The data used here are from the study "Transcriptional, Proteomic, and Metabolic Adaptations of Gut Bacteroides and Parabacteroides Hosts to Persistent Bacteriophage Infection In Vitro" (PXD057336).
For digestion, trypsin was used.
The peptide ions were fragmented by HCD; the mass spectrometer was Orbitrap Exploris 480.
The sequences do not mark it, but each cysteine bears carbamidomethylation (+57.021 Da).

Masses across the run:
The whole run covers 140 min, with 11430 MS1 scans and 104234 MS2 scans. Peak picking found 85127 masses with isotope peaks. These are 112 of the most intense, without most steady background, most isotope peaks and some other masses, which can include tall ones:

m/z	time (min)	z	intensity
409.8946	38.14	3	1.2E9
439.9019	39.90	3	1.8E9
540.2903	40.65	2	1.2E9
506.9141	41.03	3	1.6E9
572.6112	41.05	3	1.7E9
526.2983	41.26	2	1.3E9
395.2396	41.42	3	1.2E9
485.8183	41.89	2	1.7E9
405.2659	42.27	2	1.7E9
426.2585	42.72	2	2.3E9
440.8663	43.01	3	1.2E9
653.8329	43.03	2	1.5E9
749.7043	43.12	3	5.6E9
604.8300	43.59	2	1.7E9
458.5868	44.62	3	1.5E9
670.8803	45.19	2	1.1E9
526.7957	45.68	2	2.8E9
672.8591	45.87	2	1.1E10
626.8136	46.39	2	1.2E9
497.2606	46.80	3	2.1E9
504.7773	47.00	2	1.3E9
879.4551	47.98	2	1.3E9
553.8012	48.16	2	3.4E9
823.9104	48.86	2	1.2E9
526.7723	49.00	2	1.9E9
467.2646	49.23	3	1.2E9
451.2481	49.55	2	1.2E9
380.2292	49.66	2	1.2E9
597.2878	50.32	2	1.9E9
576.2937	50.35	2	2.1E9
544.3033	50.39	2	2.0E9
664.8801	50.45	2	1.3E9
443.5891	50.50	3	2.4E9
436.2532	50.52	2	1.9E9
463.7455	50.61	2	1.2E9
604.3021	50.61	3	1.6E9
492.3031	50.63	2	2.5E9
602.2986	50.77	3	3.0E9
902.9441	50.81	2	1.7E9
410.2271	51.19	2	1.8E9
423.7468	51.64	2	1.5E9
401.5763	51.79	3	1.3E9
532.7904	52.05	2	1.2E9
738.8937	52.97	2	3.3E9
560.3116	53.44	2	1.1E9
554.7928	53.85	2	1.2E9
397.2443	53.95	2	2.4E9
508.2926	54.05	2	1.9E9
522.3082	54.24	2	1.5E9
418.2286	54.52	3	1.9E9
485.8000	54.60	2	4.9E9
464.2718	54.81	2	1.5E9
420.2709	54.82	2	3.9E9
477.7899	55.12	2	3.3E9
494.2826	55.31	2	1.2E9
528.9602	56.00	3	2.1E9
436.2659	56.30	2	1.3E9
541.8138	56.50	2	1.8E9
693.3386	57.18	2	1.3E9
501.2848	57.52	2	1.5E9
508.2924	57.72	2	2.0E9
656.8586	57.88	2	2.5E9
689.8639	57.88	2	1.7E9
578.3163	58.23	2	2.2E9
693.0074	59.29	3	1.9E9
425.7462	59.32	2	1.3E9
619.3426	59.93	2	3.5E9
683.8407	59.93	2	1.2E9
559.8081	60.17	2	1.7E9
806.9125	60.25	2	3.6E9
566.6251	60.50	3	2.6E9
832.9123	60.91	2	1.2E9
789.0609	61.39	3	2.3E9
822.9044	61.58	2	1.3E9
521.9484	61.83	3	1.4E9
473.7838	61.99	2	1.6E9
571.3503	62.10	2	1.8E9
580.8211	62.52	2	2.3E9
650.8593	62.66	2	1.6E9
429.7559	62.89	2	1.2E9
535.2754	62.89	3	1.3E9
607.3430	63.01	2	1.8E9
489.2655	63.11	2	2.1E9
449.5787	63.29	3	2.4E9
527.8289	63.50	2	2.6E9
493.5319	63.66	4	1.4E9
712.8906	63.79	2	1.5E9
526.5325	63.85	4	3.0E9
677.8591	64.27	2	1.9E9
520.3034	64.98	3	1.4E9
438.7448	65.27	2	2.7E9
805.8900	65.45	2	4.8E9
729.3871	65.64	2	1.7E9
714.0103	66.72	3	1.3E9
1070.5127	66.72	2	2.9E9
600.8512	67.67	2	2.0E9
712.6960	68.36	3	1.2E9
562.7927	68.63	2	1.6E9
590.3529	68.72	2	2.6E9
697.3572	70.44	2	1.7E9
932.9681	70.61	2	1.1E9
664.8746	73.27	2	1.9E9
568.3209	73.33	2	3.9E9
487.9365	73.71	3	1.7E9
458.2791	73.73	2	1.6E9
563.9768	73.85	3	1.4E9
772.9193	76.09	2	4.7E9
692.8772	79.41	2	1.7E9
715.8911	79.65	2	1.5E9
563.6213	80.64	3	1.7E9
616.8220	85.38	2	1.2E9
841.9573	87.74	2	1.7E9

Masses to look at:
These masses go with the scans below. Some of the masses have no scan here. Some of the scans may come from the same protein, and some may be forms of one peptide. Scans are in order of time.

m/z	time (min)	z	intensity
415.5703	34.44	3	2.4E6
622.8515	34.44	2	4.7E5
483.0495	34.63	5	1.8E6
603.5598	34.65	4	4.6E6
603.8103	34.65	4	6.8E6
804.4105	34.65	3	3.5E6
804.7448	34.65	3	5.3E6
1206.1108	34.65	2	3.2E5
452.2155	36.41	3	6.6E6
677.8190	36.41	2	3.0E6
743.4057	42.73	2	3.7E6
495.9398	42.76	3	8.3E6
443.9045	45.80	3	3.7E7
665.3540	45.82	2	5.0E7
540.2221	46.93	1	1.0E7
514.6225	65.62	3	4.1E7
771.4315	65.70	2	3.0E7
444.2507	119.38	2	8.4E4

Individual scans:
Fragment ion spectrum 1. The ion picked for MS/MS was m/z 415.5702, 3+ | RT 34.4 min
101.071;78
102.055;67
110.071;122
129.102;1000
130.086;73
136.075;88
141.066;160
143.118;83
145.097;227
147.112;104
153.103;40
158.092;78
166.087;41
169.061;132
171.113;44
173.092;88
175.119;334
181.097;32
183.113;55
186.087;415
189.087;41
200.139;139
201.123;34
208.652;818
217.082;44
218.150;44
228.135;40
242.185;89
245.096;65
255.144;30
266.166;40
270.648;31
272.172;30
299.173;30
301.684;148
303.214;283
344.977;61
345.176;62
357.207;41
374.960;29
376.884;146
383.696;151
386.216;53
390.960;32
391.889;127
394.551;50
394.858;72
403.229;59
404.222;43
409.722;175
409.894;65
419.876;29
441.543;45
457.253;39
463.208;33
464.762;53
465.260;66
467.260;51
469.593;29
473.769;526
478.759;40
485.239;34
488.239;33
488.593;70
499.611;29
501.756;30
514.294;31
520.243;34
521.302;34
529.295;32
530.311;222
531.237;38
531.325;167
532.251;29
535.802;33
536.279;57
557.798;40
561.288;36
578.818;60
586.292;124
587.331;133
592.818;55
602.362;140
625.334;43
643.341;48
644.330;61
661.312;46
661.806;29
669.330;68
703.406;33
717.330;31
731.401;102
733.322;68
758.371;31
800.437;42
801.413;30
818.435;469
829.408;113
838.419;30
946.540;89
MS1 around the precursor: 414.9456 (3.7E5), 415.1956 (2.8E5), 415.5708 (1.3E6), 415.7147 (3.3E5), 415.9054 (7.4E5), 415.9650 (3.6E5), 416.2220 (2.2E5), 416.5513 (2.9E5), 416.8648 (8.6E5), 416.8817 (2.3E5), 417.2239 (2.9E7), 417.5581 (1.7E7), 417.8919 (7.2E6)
Plausible peptides:
  ANIKSEADIKR: high
Source protein: PSP1 C-terminal domain-containing protein (DWX27_10870, A0AAQ0RTC3, Bacteroides intestinalis)
Marked peaks:
ion	m/z
imm. E	102.055
a2	158.092
b2-NH3	169.061
y1	175.119
b2	186.087
internal SE-CO	189.087
y3-NH3++	200.139
y3++	208.652
internal SE	217.082
internal NI	228.135
internal IK	242.185
y4++	266.166
b3	299.173
y5++	301.684
y2	303.214
internal KSE	345.176
y10+++	391.889
y7++	409.722
parent-NH3+++	409.894
y8-H2O++	464.762
y8-NH3++	465.260
y8++	473.769
b5	514.294
y9-H2O++	521.302
y9++	530.311
y4	531.325
y10-NH3++	578.818
y10++	587.331
y5	602.362
b6-H2O	625.334
b6	643.341
y6	731.401
y7-NH3	801.413
y7	818.435
b8	829.408
y8	946.540

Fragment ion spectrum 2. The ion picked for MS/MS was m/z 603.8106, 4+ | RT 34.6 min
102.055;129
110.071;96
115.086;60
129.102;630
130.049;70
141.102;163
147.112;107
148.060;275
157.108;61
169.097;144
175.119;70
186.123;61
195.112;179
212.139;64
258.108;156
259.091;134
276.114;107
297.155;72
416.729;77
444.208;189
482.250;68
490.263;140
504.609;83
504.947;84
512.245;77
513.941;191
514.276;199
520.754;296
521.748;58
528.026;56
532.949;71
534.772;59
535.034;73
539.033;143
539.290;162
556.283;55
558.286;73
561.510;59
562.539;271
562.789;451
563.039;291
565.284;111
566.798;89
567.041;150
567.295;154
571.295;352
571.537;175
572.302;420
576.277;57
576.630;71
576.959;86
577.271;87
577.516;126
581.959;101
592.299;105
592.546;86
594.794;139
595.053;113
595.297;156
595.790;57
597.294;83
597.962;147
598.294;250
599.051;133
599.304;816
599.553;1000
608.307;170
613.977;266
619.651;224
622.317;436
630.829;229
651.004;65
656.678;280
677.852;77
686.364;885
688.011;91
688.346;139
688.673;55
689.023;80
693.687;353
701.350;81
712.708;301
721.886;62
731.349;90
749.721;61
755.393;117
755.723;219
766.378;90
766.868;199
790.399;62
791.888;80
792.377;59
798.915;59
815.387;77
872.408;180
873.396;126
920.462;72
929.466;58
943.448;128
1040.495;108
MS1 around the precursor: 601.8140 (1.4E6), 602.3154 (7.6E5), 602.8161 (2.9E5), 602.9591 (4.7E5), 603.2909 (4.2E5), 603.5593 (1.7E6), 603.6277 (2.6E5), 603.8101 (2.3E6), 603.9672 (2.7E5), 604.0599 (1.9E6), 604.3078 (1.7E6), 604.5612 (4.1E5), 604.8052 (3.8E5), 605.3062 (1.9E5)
Plausible peptides:
  RPNNPPRPQGEKPAGNEKPAQE with an M+1 precursor: high
Source protein: PSP1 C-terminal domain-containing protein (DWX27_10870, A0AAQ0RTC3, Bacteroides intestinalis)
Marked peaks:
ion	m/z
imm. E	102.055
y1-H2O	130.049
y1	148.060
y2-H2O	258.108
y2-NH3	259.091
y2	276.114
internal PAQ	297.155
b7++	416.729
y4	444.208
b4	482.250
b13+++	490.263
y10-NH3++	512.245
b14+++	513.941
b14+++ iso1	514.276
y10++	520.754
b15+++	532.949
y5	572.302
internal PAGNEK	597.294
internal PAGNEK iso1	598.294
parent-H2O++++	599.051
parent-NH3++++	599.304
parent-NH3++++ iso1	599.553
b17+++	613.977
b11++	622.317
b18+++	656.678
b12-NH3++	677.852
b12++	686.364
b19+++	689.023
y6	701.350
b20+++	712.708
b21+++	755.393
b21+++ iso1	755.723
b15++	798.915
y7	815.387
y8	872.408
b17++	920.462
y9	943.448
y10	1040.495

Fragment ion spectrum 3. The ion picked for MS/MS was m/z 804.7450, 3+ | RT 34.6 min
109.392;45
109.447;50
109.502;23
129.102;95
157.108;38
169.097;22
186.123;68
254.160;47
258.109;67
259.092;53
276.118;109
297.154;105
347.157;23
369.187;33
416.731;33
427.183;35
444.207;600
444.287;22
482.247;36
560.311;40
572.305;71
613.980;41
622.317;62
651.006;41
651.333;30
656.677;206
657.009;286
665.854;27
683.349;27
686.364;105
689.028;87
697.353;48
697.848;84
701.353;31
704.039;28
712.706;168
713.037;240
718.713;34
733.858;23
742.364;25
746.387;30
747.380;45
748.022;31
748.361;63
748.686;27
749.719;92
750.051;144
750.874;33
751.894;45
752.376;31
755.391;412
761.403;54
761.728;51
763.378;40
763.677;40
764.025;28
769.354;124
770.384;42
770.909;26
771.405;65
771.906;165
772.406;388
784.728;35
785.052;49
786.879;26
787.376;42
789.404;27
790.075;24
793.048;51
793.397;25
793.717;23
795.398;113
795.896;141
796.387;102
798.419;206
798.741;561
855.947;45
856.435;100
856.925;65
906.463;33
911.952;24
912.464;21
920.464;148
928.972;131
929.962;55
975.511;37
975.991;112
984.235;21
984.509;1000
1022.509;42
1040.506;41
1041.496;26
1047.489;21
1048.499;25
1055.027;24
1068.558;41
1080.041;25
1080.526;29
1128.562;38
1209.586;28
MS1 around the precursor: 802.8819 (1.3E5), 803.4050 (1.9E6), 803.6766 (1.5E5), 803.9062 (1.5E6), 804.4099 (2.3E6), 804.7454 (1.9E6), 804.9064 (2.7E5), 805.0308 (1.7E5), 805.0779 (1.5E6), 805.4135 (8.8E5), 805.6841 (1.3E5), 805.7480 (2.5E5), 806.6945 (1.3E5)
Plausible peptides:
  RPNNPPRPQGEKPAGNEKPAQE with an M+1 precursor: high
Source protein: PSP1 C-terminal domain-containing protein (DWX27_10870, A0AAQ0RTC3, Bacteroides intestinalis)
Marked peaks:
ion	m/z
internal PA	169.097
b2	254.160
y2-H2O	258.109
y2-NH3	259.092
y2	276.118
internal PAQ	297.154
y3	347.157
b7++	416.731
y4-NH3	427.183
y4	444.207
b4	482.247
y5	572.305
b11++	622.317
b12++	686.364
y6	701.353
y21+++	752.376
b14-H2O++	761.403
parent-H2O+++	798.419
parent-NH3+++	798.741
b16++	855.947
b17-NH3++	911.952
b17++	920.464
b18-H2O++	975.511
b18-NH3++	975.991
b18++	984.509
y19++	1022.509
y10	1040.506
b20++	1068.558

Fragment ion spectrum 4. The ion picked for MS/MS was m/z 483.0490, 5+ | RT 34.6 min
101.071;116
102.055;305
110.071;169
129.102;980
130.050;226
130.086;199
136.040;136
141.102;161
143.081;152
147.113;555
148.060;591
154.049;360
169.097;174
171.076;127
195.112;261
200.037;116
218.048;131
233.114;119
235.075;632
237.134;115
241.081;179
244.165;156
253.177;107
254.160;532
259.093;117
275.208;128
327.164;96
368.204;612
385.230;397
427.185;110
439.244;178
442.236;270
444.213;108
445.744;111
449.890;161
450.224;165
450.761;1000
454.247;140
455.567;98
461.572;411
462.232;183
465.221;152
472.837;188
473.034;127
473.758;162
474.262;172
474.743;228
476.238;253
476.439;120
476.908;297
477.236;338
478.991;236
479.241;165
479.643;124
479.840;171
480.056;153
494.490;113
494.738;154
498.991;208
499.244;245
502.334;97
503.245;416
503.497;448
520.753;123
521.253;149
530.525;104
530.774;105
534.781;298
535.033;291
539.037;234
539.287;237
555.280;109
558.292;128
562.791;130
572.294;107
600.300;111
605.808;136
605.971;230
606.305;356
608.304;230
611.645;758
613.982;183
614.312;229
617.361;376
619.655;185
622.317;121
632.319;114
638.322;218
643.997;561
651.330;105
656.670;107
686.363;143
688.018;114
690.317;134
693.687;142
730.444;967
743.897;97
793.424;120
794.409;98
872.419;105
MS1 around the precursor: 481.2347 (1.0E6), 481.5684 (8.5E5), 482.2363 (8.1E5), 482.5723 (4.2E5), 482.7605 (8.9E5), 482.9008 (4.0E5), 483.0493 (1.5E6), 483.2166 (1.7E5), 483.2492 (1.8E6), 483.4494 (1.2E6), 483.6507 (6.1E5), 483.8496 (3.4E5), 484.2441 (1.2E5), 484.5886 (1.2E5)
Plausible peptides:
  RPNNPPRPQGEKPAGNEKPAQE: fairly high
Source protein: PSP1 C-terminal domain-containing protein (DWX27_10870, A0AAQ0RTC3, Bacteroides intestinalis)
Marked peaks:
ion	m/z
imm. Q	101.071
imm. E	102.055
y1-H2O	130.050
y1	148.060
b4-NH3++	233.114
b2-NH3	237.134
b2	254.160
y2-NH3	259.093
b3	368.204
y4-NH3	427.185
y4	444.213
b4-NH3	465.221
parent-NH3^5	479.643
parent-NH3^5 iso1	479.840
y10++	520.753
y10++ iso1	521.253
y5-NH3	555.280
y17+++	611.645
b17+++	613.982
b17+++ iso1	614.312
b11++	622.317
y18+++	643.997
b18+++	656.670
b12++	686.363
y8	872.419

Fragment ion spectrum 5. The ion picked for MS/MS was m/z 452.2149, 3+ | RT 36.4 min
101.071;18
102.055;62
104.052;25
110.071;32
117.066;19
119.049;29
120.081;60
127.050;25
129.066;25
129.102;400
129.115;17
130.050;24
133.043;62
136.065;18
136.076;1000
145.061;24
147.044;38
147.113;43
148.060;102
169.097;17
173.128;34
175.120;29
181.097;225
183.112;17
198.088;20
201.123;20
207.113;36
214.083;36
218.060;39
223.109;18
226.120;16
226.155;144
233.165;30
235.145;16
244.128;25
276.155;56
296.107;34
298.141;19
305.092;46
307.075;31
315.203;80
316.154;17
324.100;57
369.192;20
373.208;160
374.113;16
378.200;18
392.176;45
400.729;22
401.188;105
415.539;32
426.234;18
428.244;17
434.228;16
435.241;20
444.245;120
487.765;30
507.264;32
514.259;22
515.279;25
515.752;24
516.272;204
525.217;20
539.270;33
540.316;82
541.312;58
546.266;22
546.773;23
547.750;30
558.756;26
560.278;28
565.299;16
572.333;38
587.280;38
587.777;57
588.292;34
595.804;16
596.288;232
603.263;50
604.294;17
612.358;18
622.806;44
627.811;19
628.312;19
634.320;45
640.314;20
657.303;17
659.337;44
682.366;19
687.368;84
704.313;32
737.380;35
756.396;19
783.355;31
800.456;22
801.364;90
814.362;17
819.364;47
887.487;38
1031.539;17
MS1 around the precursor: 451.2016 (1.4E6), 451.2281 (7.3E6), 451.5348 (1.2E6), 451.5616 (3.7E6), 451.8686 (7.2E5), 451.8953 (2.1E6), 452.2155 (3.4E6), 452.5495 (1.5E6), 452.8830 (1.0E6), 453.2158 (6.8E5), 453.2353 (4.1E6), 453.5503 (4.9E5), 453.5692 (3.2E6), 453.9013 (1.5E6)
Plausible peptides:
  YCGSSLDKAPKE: high
Source protein: Cyclic nucleotide-gated potassium channel (BILFYP9_04561, A0A6N2XFM6, Bacteroides intestinalis)
Marked peaks:
ion	m/z
imm. E	102.055
internal GS-CO	117.066
internal GS-H2O	127.050
y1-H2O	130.050
imm. C(cam)	133.043
imm. Y	136.076
internal GS	145.061
y1	148.060
internal AP	169.097
internal SL-CO	173.128
internal SL-H2O	183.112
internal SL	201.123
internal CG	218.060
internal PK	226.155
internal DK	244.128
y2	276.155
a2	296.107
internal CGS	305.092
b2	324.100
y3	373.208
y7++	400.729
y4-H2O	426.234
y8-H2O++	435.241
y4	444.245
y9++	487.765
y10-H2O++	507.264
y10++	516.272
y11-H2O++	587.280
y11-NH3++	587.777
y11++	596.288
b11++	604.294
y6	687.368
y7	800.456
y8	887.487
y10	1031.539

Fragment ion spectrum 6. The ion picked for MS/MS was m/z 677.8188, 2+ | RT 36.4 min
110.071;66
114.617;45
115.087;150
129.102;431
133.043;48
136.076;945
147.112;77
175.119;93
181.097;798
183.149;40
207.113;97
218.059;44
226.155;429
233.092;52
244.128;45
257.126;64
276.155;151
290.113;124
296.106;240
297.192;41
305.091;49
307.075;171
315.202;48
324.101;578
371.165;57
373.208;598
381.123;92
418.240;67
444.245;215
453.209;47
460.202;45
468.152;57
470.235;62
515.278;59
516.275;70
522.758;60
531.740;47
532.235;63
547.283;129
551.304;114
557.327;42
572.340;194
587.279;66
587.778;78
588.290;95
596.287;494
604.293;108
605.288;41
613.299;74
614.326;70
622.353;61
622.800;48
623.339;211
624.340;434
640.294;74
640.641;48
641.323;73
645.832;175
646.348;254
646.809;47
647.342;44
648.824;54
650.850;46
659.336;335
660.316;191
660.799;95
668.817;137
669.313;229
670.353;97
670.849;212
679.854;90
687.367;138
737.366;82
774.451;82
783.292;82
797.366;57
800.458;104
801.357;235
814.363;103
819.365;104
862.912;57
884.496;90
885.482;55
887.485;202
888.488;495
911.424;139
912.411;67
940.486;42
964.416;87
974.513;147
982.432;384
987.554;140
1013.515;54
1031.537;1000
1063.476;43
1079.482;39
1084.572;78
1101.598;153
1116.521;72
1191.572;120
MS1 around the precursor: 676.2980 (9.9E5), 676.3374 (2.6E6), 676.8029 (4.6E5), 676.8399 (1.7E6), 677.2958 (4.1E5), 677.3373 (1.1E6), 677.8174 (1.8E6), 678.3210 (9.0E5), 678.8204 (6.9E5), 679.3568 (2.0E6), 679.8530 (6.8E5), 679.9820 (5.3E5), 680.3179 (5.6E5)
Same neutral mass as scan 5, at another charge and at about the same time. The peaks in common include that scan's y3, y4, y6, y7, y8, y10, y10++ and y11++.
Plausible peptides:
  YCGSSLDKAPKE: high
Source protein: Cyclic nucleotide-gated potassium channel (BILFYP9_04561, A0A6N2XFM6, Bacteroides intestinalis)
Marked peaks:
ion	m/z
imm. C(cam)	133.043
imm. Y	136.076
internal CG	218.059
internal PK	226.155
internal DK	244.128
y2	276.155
a2	296.106
internal KAP	297.192
internal CGS	305.091
b2	324.101
y3	373.208
b3	381.123
y4	444.245
b4	468.152
y10++	516.275
y5	572.340
y11-H2O++	587.279
y11-NH3++	587.778
y11++	596.287
b11++	604.293
parent-H2O++	668.817
y6	687.367
b7	783.292
y7	800.458
y8	887.485
b9-H2O	964.416
y9	974.513
b9	982.432
y10	1031.537
b10	1079.482
y11	1191.572

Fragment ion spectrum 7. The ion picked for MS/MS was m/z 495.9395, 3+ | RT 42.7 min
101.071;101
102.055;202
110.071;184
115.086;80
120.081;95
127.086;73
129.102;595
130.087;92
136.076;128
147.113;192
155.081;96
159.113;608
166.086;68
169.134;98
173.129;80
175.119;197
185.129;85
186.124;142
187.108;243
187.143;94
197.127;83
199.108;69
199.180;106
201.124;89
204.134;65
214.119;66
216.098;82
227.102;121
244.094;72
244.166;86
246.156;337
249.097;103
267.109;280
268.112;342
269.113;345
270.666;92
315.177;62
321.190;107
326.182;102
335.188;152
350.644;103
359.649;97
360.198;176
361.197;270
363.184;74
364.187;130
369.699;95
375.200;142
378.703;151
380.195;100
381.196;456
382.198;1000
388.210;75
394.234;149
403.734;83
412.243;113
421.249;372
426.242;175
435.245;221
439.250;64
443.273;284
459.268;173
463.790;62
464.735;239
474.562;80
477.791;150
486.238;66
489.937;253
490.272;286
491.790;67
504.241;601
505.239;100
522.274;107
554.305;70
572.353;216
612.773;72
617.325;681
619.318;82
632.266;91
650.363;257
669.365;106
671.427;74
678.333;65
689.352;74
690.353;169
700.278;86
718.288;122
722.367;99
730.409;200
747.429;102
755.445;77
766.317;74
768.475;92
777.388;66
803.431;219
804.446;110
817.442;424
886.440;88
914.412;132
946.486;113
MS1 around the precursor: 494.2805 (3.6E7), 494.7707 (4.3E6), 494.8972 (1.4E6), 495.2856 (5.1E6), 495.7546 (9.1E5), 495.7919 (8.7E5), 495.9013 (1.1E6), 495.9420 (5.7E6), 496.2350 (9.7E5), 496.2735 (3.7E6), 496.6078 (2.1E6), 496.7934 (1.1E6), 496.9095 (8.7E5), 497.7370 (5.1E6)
Plausible peptides:
  RGTKPESLIEEAR: high
Source protein: PSP1 C-terminal domain-containing protein (DWX27_10870, A0AAQ0RTC3, Bacteroides intestinalis)
Marked peaks:
ion	m/z
imm. E	102.055
y1	175.119
y2	246.156
b5++	270.666
b3	315.177
b6-H2O++	326.182
b6++	335.188
b7-H2O++	369.699
y3	375.200
b7++	378.703
b4-NH3	426.242
b8++	435.245
b4	443.273
y8-H2O++	464.735
parent-H2O+++	489.937
parent-H2O+++ iso1	490.272
b9++	491.790
y4	504.241
y9++	522.274
y5	617.325
b6	669.365
y6	730.409
y7	817.442
y8	946.486

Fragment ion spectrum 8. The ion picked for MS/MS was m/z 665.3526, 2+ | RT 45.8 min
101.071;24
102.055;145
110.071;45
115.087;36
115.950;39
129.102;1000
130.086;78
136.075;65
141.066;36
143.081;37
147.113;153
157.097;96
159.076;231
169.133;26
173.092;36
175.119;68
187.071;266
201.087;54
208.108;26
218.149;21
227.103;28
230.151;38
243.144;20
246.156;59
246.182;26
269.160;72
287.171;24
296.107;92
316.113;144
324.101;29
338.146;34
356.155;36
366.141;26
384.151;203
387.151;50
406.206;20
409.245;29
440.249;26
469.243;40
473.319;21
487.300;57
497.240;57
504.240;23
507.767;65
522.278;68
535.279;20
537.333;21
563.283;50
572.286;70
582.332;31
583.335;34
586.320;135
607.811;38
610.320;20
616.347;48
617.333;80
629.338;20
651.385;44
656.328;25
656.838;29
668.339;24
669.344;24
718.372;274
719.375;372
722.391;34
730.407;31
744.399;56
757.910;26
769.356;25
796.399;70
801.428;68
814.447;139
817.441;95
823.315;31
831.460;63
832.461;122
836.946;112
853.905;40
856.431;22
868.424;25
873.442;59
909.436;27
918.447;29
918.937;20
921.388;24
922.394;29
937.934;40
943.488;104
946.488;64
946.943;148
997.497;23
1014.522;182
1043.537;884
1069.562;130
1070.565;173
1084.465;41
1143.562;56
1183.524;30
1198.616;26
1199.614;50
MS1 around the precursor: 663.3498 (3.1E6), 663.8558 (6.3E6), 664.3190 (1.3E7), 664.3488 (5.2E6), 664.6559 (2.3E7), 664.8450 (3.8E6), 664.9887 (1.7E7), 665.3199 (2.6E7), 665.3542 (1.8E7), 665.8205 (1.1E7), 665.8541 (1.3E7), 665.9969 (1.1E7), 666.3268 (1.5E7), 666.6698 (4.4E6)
Against scan 7, the neutral mass is about 156.11 Da lighter. Recurring here: scan 7's y1, y2, y4, y6, y7, y8 and y9++. Shifted by that mass: scan 7's b3 to 159.076 (b2 here), b4 to 287.171 (b3 here).
Plausible peptides:
  GTKPESLIEEAR: high
Source protein: PSP1 C-terminal domain-containing protein (DWX27_10870, A0AAQ0RTC3, Bacteroides intestinalis)
Marked peaks:
ion	m/z
imm. E	102.055
b2-H2O	141.066
b2	159.076
y1	175.119
y2	246.156
b3-H2O	269.160
b3	287.171
y4	504.240
y9++	522.278
y10++	586.320
parent-NH3++	656.838
internal PESLIE	669.344
y6	730.407
y7	817.441
y8	946.488
y9	1043.537
Looks chimeric with: DAEAEYNKYVK/2 at m/z 665.32, with y1 147.113, b2 187.071, y2 246.182, b3 316.113, b4 387.151, y3 409.245, y5 651.385, y6 814.447, b8 921.388, y7 943.488, y8 1014.522, b9 1084.465, y9 1143.562, b10 1183.524

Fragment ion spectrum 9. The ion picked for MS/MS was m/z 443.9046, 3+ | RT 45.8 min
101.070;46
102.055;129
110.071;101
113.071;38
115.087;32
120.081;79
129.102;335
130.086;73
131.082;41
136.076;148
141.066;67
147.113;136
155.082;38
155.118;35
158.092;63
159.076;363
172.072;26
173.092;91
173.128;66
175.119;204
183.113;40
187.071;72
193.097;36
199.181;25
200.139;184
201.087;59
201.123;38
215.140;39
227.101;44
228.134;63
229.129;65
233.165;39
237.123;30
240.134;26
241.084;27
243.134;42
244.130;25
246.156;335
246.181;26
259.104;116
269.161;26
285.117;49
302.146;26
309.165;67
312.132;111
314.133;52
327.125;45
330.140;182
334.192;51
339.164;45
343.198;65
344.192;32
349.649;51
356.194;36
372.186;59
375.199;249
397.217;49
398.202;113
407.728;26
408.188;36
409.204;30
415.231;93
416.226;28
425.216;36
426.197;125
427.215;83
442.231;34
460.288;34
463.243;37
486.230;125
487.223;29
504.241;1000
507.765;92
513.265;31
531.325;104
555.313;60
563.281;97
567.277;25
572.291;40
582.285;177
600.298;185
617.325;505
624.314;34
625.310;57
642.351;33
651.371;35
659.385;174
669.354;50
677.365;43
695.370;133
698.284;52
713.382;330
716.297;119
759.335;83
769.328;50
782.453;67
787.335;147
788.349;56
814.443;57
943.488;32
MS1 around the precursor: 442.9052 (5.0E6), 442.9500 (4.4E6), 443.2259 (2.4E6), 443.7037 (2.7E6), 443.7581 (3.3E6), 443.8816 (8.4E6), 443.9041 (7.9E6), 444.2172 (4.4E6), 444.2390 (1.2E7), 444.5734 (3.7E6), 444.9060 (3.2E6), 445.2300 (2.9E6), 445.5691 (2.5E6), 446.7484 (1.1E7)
The same neutral mass as scan 8, in a different charge state and at about the same time. Recurring here: scan 8's b2, y1, y2 and y4.
Plausible peptides:
  GTKPESLIEEAR: high
Source protein: PSP1 C-terminal domain-containing protein (DWX27_10870, A0AAQ0RTC3, Bacteroides intestinalis)
Marked peaks:
ion	m/z
imm. E	102.055
a2	131.082
b2-H2O	141.066
y1-NH3	158.092
b2	159.076
internal EA-CO	173.092
internal SL-CO	173.128
y1	175.119
internal SL-H2O	183.113
internal EA	201.087
internal SL	201.123
internal IE-CO	215.140
internal PE	227.101
y2-NH3	229.129
internal IE	243.134
y2	246.156
b3-H2O	269.161
y5++	309.165
internal PES	314.133
y3	375.199
internal PESL	427.215
internal KPES	442.231
y4-H2O	486.230
y4	504.241
b5	513.265
b6-H2O	582.285
b6	600.298
y5	617.325
b7-H2O	695.370
b7	713.382

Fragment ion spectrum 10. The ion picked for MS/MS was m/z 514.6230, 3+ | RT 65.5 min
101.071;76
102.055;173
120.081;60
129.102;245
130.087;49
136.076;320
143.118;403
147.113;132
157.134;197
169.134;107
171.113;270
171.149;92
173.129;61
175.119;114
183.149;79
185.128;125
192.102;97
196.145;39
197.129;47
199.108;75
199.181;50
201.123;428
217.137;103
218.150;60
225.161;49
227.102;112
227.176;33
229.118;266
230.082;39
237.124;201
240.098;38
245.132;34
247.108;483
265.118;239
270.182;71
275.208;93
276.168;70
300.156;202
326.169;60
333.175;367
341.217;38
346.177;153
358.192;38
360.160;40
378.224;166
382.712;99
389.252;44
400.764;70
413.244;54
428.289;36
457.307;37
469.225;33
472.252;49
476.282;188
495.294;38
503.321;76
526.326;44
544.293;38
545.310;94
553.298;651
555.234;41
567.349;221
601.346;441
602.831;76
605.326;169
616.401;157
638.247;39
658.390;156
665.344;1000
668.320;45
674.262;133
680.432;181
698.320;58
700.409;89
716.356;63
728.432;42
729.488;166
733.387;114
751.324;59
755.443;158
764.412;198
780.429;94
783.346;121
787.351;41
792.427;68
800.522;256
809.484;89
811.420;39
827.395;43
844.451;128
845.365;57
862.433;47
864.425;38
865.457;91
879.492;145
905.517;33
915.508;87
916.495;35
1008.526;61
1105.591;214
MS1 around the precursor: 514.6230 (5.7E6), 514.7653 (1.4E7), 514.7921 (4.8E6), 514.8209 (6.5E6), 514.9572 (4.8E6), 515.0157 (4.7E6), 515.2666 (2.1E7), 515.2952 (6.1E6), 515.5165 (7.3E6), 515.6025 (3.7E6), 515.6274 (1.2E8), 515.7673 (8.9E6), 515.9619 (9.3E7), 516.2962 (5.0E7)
Plausible peptides:
  KPIDLLEQESLTR: fairly high
Source protein: PSP1 C-terminal domain-containing protein (DWX27_10870, A0AAQ0RTC3, Bacteroides intestinalis)
Marked peaks:
ion	m/z
imm. Q	101.071
imm. E	102.055
y1	175.119
y2	276.168
y6-H2O++	358.192
y3	389.252
y4	476.282
b5	567.349
y5	605.326
b6	680.432
y6-NH3	716.356
y6	733.387
b7	809.484
y7	862.433
Looks chimeric with: DLALLIDKK/2 at m/z 514.82, with y1 147.113, b2 229.118, y2 275.208, b3 300.156, y4 503.321, b5 526.326, y5 616.401, y6 729.488, y7 800.522

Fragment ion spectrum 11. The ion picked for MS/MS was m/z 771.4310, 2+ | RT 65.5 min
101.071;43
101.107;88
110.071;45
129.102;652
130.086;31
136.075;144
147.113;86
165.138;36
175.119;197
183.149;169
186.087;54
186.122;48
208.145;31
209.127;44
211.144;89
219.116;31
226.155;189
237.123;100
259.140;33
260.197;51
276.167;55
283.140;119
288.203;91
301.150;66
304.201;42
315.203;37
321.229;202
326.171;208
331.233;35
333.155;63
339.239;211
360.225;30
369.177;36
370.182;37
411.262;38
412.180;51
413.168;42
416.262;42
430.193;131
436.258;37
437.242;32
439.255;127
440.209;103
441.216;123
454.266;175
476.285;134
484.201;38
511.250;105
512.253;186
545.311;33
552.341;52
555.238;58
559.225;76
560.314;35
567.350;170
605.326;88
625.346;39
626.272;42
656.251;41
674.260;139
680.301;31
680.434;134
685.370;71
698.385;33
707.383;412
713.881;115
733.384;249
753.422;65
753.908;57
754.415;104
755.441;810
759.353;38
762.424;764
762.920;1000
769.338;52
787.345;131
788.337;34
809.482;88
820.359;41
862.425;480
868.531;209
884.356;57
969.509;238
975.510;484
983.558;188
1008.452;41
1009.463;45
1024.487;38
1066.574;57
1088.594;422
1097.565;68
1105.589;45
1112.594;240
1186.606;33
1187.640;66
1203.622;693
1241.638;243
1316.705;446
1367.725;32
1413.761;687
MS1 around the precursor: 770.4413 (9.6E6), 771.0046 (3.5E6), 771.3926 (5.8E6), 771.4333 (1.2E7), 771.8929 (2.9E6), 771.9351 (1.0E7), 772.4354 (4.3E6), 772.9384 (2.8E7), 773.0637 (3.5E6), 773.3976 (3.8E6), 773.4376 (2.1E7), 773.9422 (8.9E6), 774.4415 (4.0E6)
Same neutral mass as scan 10, in a different charge state and at about the same time. Shared peaks include that scan's b6, b7, y1, y2, y4, y5, y6 and y7.
Plausible peptides:
  KPIDLLEQESLTR: high
Source protein: PSP1 C-terminal domain-containing protein (DWX27_10870, A0AAQ0RTC3, Bacteroides intestinalis)
Marked peaks:
ion	m/z
imm. Q	101.071
a1	101.107
y1	175.119
internal PI-CO	183.149
b2-H2O	208.145
b2-NH3	209.127
internal PI	211.144
b2	226.155
y2-NH3	259.140
y2	276.167
b3-H2O	321.229
internal PID	326.171
b3	339.239
b4-H2O	436.258
b4-NH3	437.242
internal PIDL	439.255
b4	454.266
y4	476.285
internal PIDLL	552.341
b5	567.350
y5	605.326
b6	680.434
y12++	707.383
y6	733.384
parent-H2O++	762.424
parent-NH3++	762.920
b7	809.482
y7	862.425
y8	975.510
b9	1066.574
y9	1088.594
y10	1203.622
y11	1316.705
y12	1413.761

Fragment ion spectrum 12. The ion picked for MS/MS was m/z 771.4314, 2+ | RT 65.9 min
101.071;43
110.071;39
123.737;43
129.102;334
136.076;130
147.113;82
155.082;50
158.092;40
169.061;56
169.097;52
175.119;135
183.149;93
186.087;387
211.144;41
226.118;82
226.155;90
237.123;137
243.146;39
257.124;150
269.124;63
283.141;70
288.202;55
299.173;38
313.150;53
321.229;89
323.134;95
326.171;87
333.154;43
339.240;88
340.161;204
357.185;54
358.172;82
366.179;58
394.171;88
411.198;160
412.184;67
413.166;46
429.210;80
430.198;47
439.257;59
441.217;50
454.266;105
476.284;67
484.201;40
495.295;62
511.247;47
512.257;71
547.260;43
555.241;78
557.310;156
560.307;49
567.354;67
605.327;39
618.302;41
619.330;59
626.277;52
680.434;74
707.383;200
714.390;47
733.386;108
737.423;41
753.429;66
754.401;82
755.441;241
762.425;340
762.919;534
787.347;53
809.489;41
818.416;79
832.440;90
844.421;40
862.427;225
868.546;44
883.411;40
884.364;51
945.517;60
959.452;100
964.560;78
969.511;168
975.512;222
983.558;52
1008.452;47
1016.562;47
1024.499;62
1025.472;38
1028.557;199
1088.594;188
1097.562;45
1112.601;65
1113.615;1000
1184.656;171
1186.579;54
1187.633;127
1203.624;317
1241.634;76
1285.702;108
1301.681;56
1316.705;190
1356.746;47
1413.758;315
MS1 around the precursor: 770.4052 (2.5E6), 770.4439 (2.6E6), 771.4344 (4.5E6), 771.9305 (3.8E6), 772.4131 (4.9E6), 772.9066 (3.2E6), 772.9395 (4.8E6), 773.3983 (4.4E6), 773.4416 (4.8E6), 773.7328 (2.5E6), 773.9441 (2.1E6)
The same precursor as scan 11 and at about the same time. The peaks in common include scan 11's y6, y7, y8, y9, y10, y11, y12 and y12++.
Plausible peptides:
  KPIDLLEQESLTR: high
Source protein: PSP1 C-terminal domain-containing protein (DWX27_10870, A0AAQ0RTC3, Bacteroides intestinalis)
Marked peaks:
ion	m/z
imm. Q	101.071
y1-NH3	158.092
y1	175.119
b2	226.155
b3-H2O	321.229
internal PID	326.171
b3	339.240
internal PIDL	439.257
b4	454.266
y4	476.284
b5	567.354
y5	605.327
b6	680.434
y12++	707.383
y6	733.386
parent-H2O++	762.425
parent-NH3++	762.919
y7-H2O	844.421
y7	862.427
y8	975.512
y9	1088.594
y10	1203.624
y11	1316.705
y12	1413.758
Looks chimeric with: ANATAPAINVLETEK/2 at m/z 771.41, with y1 147.113, b2 186.087, b3 257.124, b4 358.172, b5 429.210, y5 619.330, y7 832.440, y9 1016.562, y10 1113.615, y11 1184.656, y12 1285.702, y13 1356.746

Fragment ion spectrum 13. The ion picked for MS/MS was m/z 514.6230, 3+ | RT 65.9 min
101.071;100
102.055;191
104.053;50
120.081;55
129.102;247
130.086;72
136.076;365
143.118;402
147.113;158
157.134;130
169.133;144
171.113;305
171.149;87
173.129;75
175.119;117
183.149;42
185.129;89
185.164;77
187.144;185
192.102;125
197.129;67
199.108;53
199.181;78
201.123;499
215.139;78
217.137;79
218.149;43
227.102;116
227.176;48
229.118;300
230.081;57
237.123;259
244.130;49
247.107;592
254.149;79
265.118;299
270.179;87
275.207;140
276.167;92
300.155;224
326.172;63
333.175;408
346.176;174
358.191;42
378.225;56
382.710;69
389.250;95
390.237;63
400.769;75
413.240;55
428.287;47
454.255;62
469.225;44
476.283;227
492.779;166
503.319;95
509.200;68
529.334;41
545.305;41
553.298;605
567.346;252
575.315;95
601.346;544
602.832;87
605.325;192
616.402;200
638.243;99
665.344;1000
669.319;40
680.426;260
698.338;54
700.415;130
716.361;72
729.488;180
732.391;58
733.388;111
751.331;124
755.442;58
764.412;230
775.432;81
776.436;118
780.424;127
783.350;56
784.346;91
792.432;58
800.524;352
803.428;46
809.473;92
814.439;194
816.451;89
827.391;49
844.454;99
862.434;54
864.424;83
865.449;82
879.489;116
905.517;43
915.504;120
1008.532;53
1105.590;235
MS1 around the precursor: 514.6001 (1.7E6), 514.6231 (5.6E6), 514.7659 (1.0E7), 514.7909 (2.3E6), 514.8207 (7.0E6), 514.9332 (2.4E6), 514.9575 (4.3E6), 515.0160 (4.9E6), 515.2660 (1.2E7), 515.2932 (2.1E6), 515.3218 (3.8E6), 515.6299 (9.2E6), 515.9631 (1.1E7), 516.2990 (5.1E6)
The same precursor as scan 10 and at about the same time. The peaks in common include that scan's b7, y1, y2, y3, y4, y5, y6 and y7.
Plausible peptides:
  KPIDLLEQESLTR: fairly high
Source protein: PSP1 C-terminal domain-containing protein (DWX27_10870, A0AAQ0RTC3, Bacteroides intestinalis)
Marked peaks:
ion	m/z
imm. Q	101.071
imm. E	102.055
y1	175.119
y2	276.167
y6-H2O++	358.191
y3	389.250
y4	476.283
b5	567.346
y5	605.325
b6	680.426
y6-NH3	716.361
y6	733.388
b7	809.473
y7	862.434
Looks chimeric with: DLALLIDKK/2 at m/z 514.82, with y1 147.113, b2 229.118, y2 275.207, b3 300.155, y3 390.237, b4 413.240, y4 503.319, y5 616.402, y6 729.488, y7 800.524

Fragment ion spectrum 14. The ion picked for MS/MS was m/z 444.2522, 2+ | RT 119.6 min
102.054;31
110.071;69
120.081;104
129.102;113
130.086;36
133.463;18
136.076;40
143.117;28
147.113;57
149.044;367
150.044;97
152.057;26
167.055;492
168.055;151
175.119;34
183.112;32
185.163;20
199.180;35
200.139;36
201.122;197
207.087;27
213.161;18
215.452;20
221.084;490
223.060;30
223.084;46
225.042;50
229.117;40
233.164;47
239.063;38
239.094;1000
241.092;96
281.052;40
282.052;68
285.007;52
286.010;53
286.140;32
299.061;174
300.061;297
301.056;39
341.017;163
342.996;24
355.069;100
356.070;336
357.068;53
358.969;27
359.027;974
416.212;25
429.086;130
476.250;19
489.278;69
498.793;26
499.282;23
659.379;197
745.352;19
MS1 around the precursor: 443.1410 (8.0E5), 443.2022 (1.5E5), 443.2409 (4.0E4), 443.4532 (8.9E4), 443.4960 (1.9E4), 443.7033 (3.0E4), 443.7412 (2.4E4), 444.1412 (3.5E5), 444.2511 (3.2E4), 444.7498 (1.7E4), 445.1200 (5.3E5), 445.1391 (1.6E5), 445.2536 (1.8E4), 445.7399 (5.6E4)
Plausible peptides: unidentified

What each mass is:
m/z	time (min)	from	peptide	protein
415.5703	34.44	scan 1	ANIKSEADIKR	PSP1 C-terminal domain-containing protein (A0AAQ0RTC3)
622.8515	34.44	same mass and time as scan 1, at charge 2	ANIKSEADIKR	PSP1 C-terminal domain-containing protein (A0AAQ0RTC3)
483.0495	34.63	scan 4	RPNNPPRPQGEKPAGNEKPAQE	PSP1 C-terminal domain-containing protein (A0AAQ0RTC3)
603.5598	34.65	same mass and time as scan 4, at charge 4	RPNNPPRPQGEKPAGNEKPAQE	PSP1 C-terminal domain-containing protein (A0AAQ0RTC3)
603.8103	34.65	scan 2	RPNNPPRPQGEKPAGNEKPAQE with an M+1 precursor	PSP1 C-terminal domain-containing protein (A0AAQ0RTC3)
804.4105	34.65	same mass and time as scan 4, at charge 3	RPNNPPRPQGEKPAGNEKPAQE	PSP1 C-terminal domain-containing protein (A0AAQ0RTC3)
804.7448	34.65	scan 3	RPNNPPRPQGEKPAGNEKPAQE with an M+1 precursor	PSP1 C-terminal domain-containing protein (A0AAQ0RTC3)
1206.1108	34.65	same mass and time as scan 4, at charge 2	RPNNPPRPQGEKPAGNEKPAQE	PSP1 C-terminal domain-containing protein (A0AAQ0RTC3)
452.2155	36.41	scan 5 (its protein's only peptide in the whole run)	YCGSSLDKAPKE	Cyclic nucleotide-gated potassium channel (A0A6N2XFM6) (rests on one peptide)
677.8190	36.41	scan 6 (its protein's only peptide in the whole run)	YCGSSLDKAPKE	Cyclic nucleotide-gated potassium channel (A0A6N2XFM6) (rests on one peptide)
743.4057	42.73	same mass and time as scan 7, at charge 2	RGTKPESLIEEAR	PSP1 C-terminal domain-containing protein (A0AAQ0RTC3)
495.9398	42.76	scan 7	RGTKPESLIEEAR	PSP1 C-terminal domain-containing protein (A0AAQ0RTC3)
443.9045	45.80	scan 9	GTKPESLIEEAR	PSP1 C-terminal domain-containing protein (A0AAQ0RTC3)
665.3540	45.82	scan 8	GTKPESLIEEAR	PSP1 C-terminal domain-containing protein (A0AAQ0RTC3)
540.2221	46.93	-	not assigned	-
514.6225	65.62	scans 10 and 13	KPIDLLEQESLTR	PSP1 C-terminal domain-containing protein (A0AAQ0RTC3)
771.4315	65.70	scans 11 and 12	KPIDLLEQESLTR	PSP1 C-terminal domain-containing protein (A0AAQ0RTC3)
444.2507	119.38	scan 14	not assigned	-

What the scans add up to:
- Scans 1, 2, 3, 4, 7, 8, 9, 10, 11, 12 and 13: 5 peptides of PSP1 C-terminal domain-containing protein (DWX27_10870, A0AAQ0RTC3, Bacteroides intestinalis). These scans cover residues 96-106, 318-330, 336-348 and 431-452 of its 452 residues.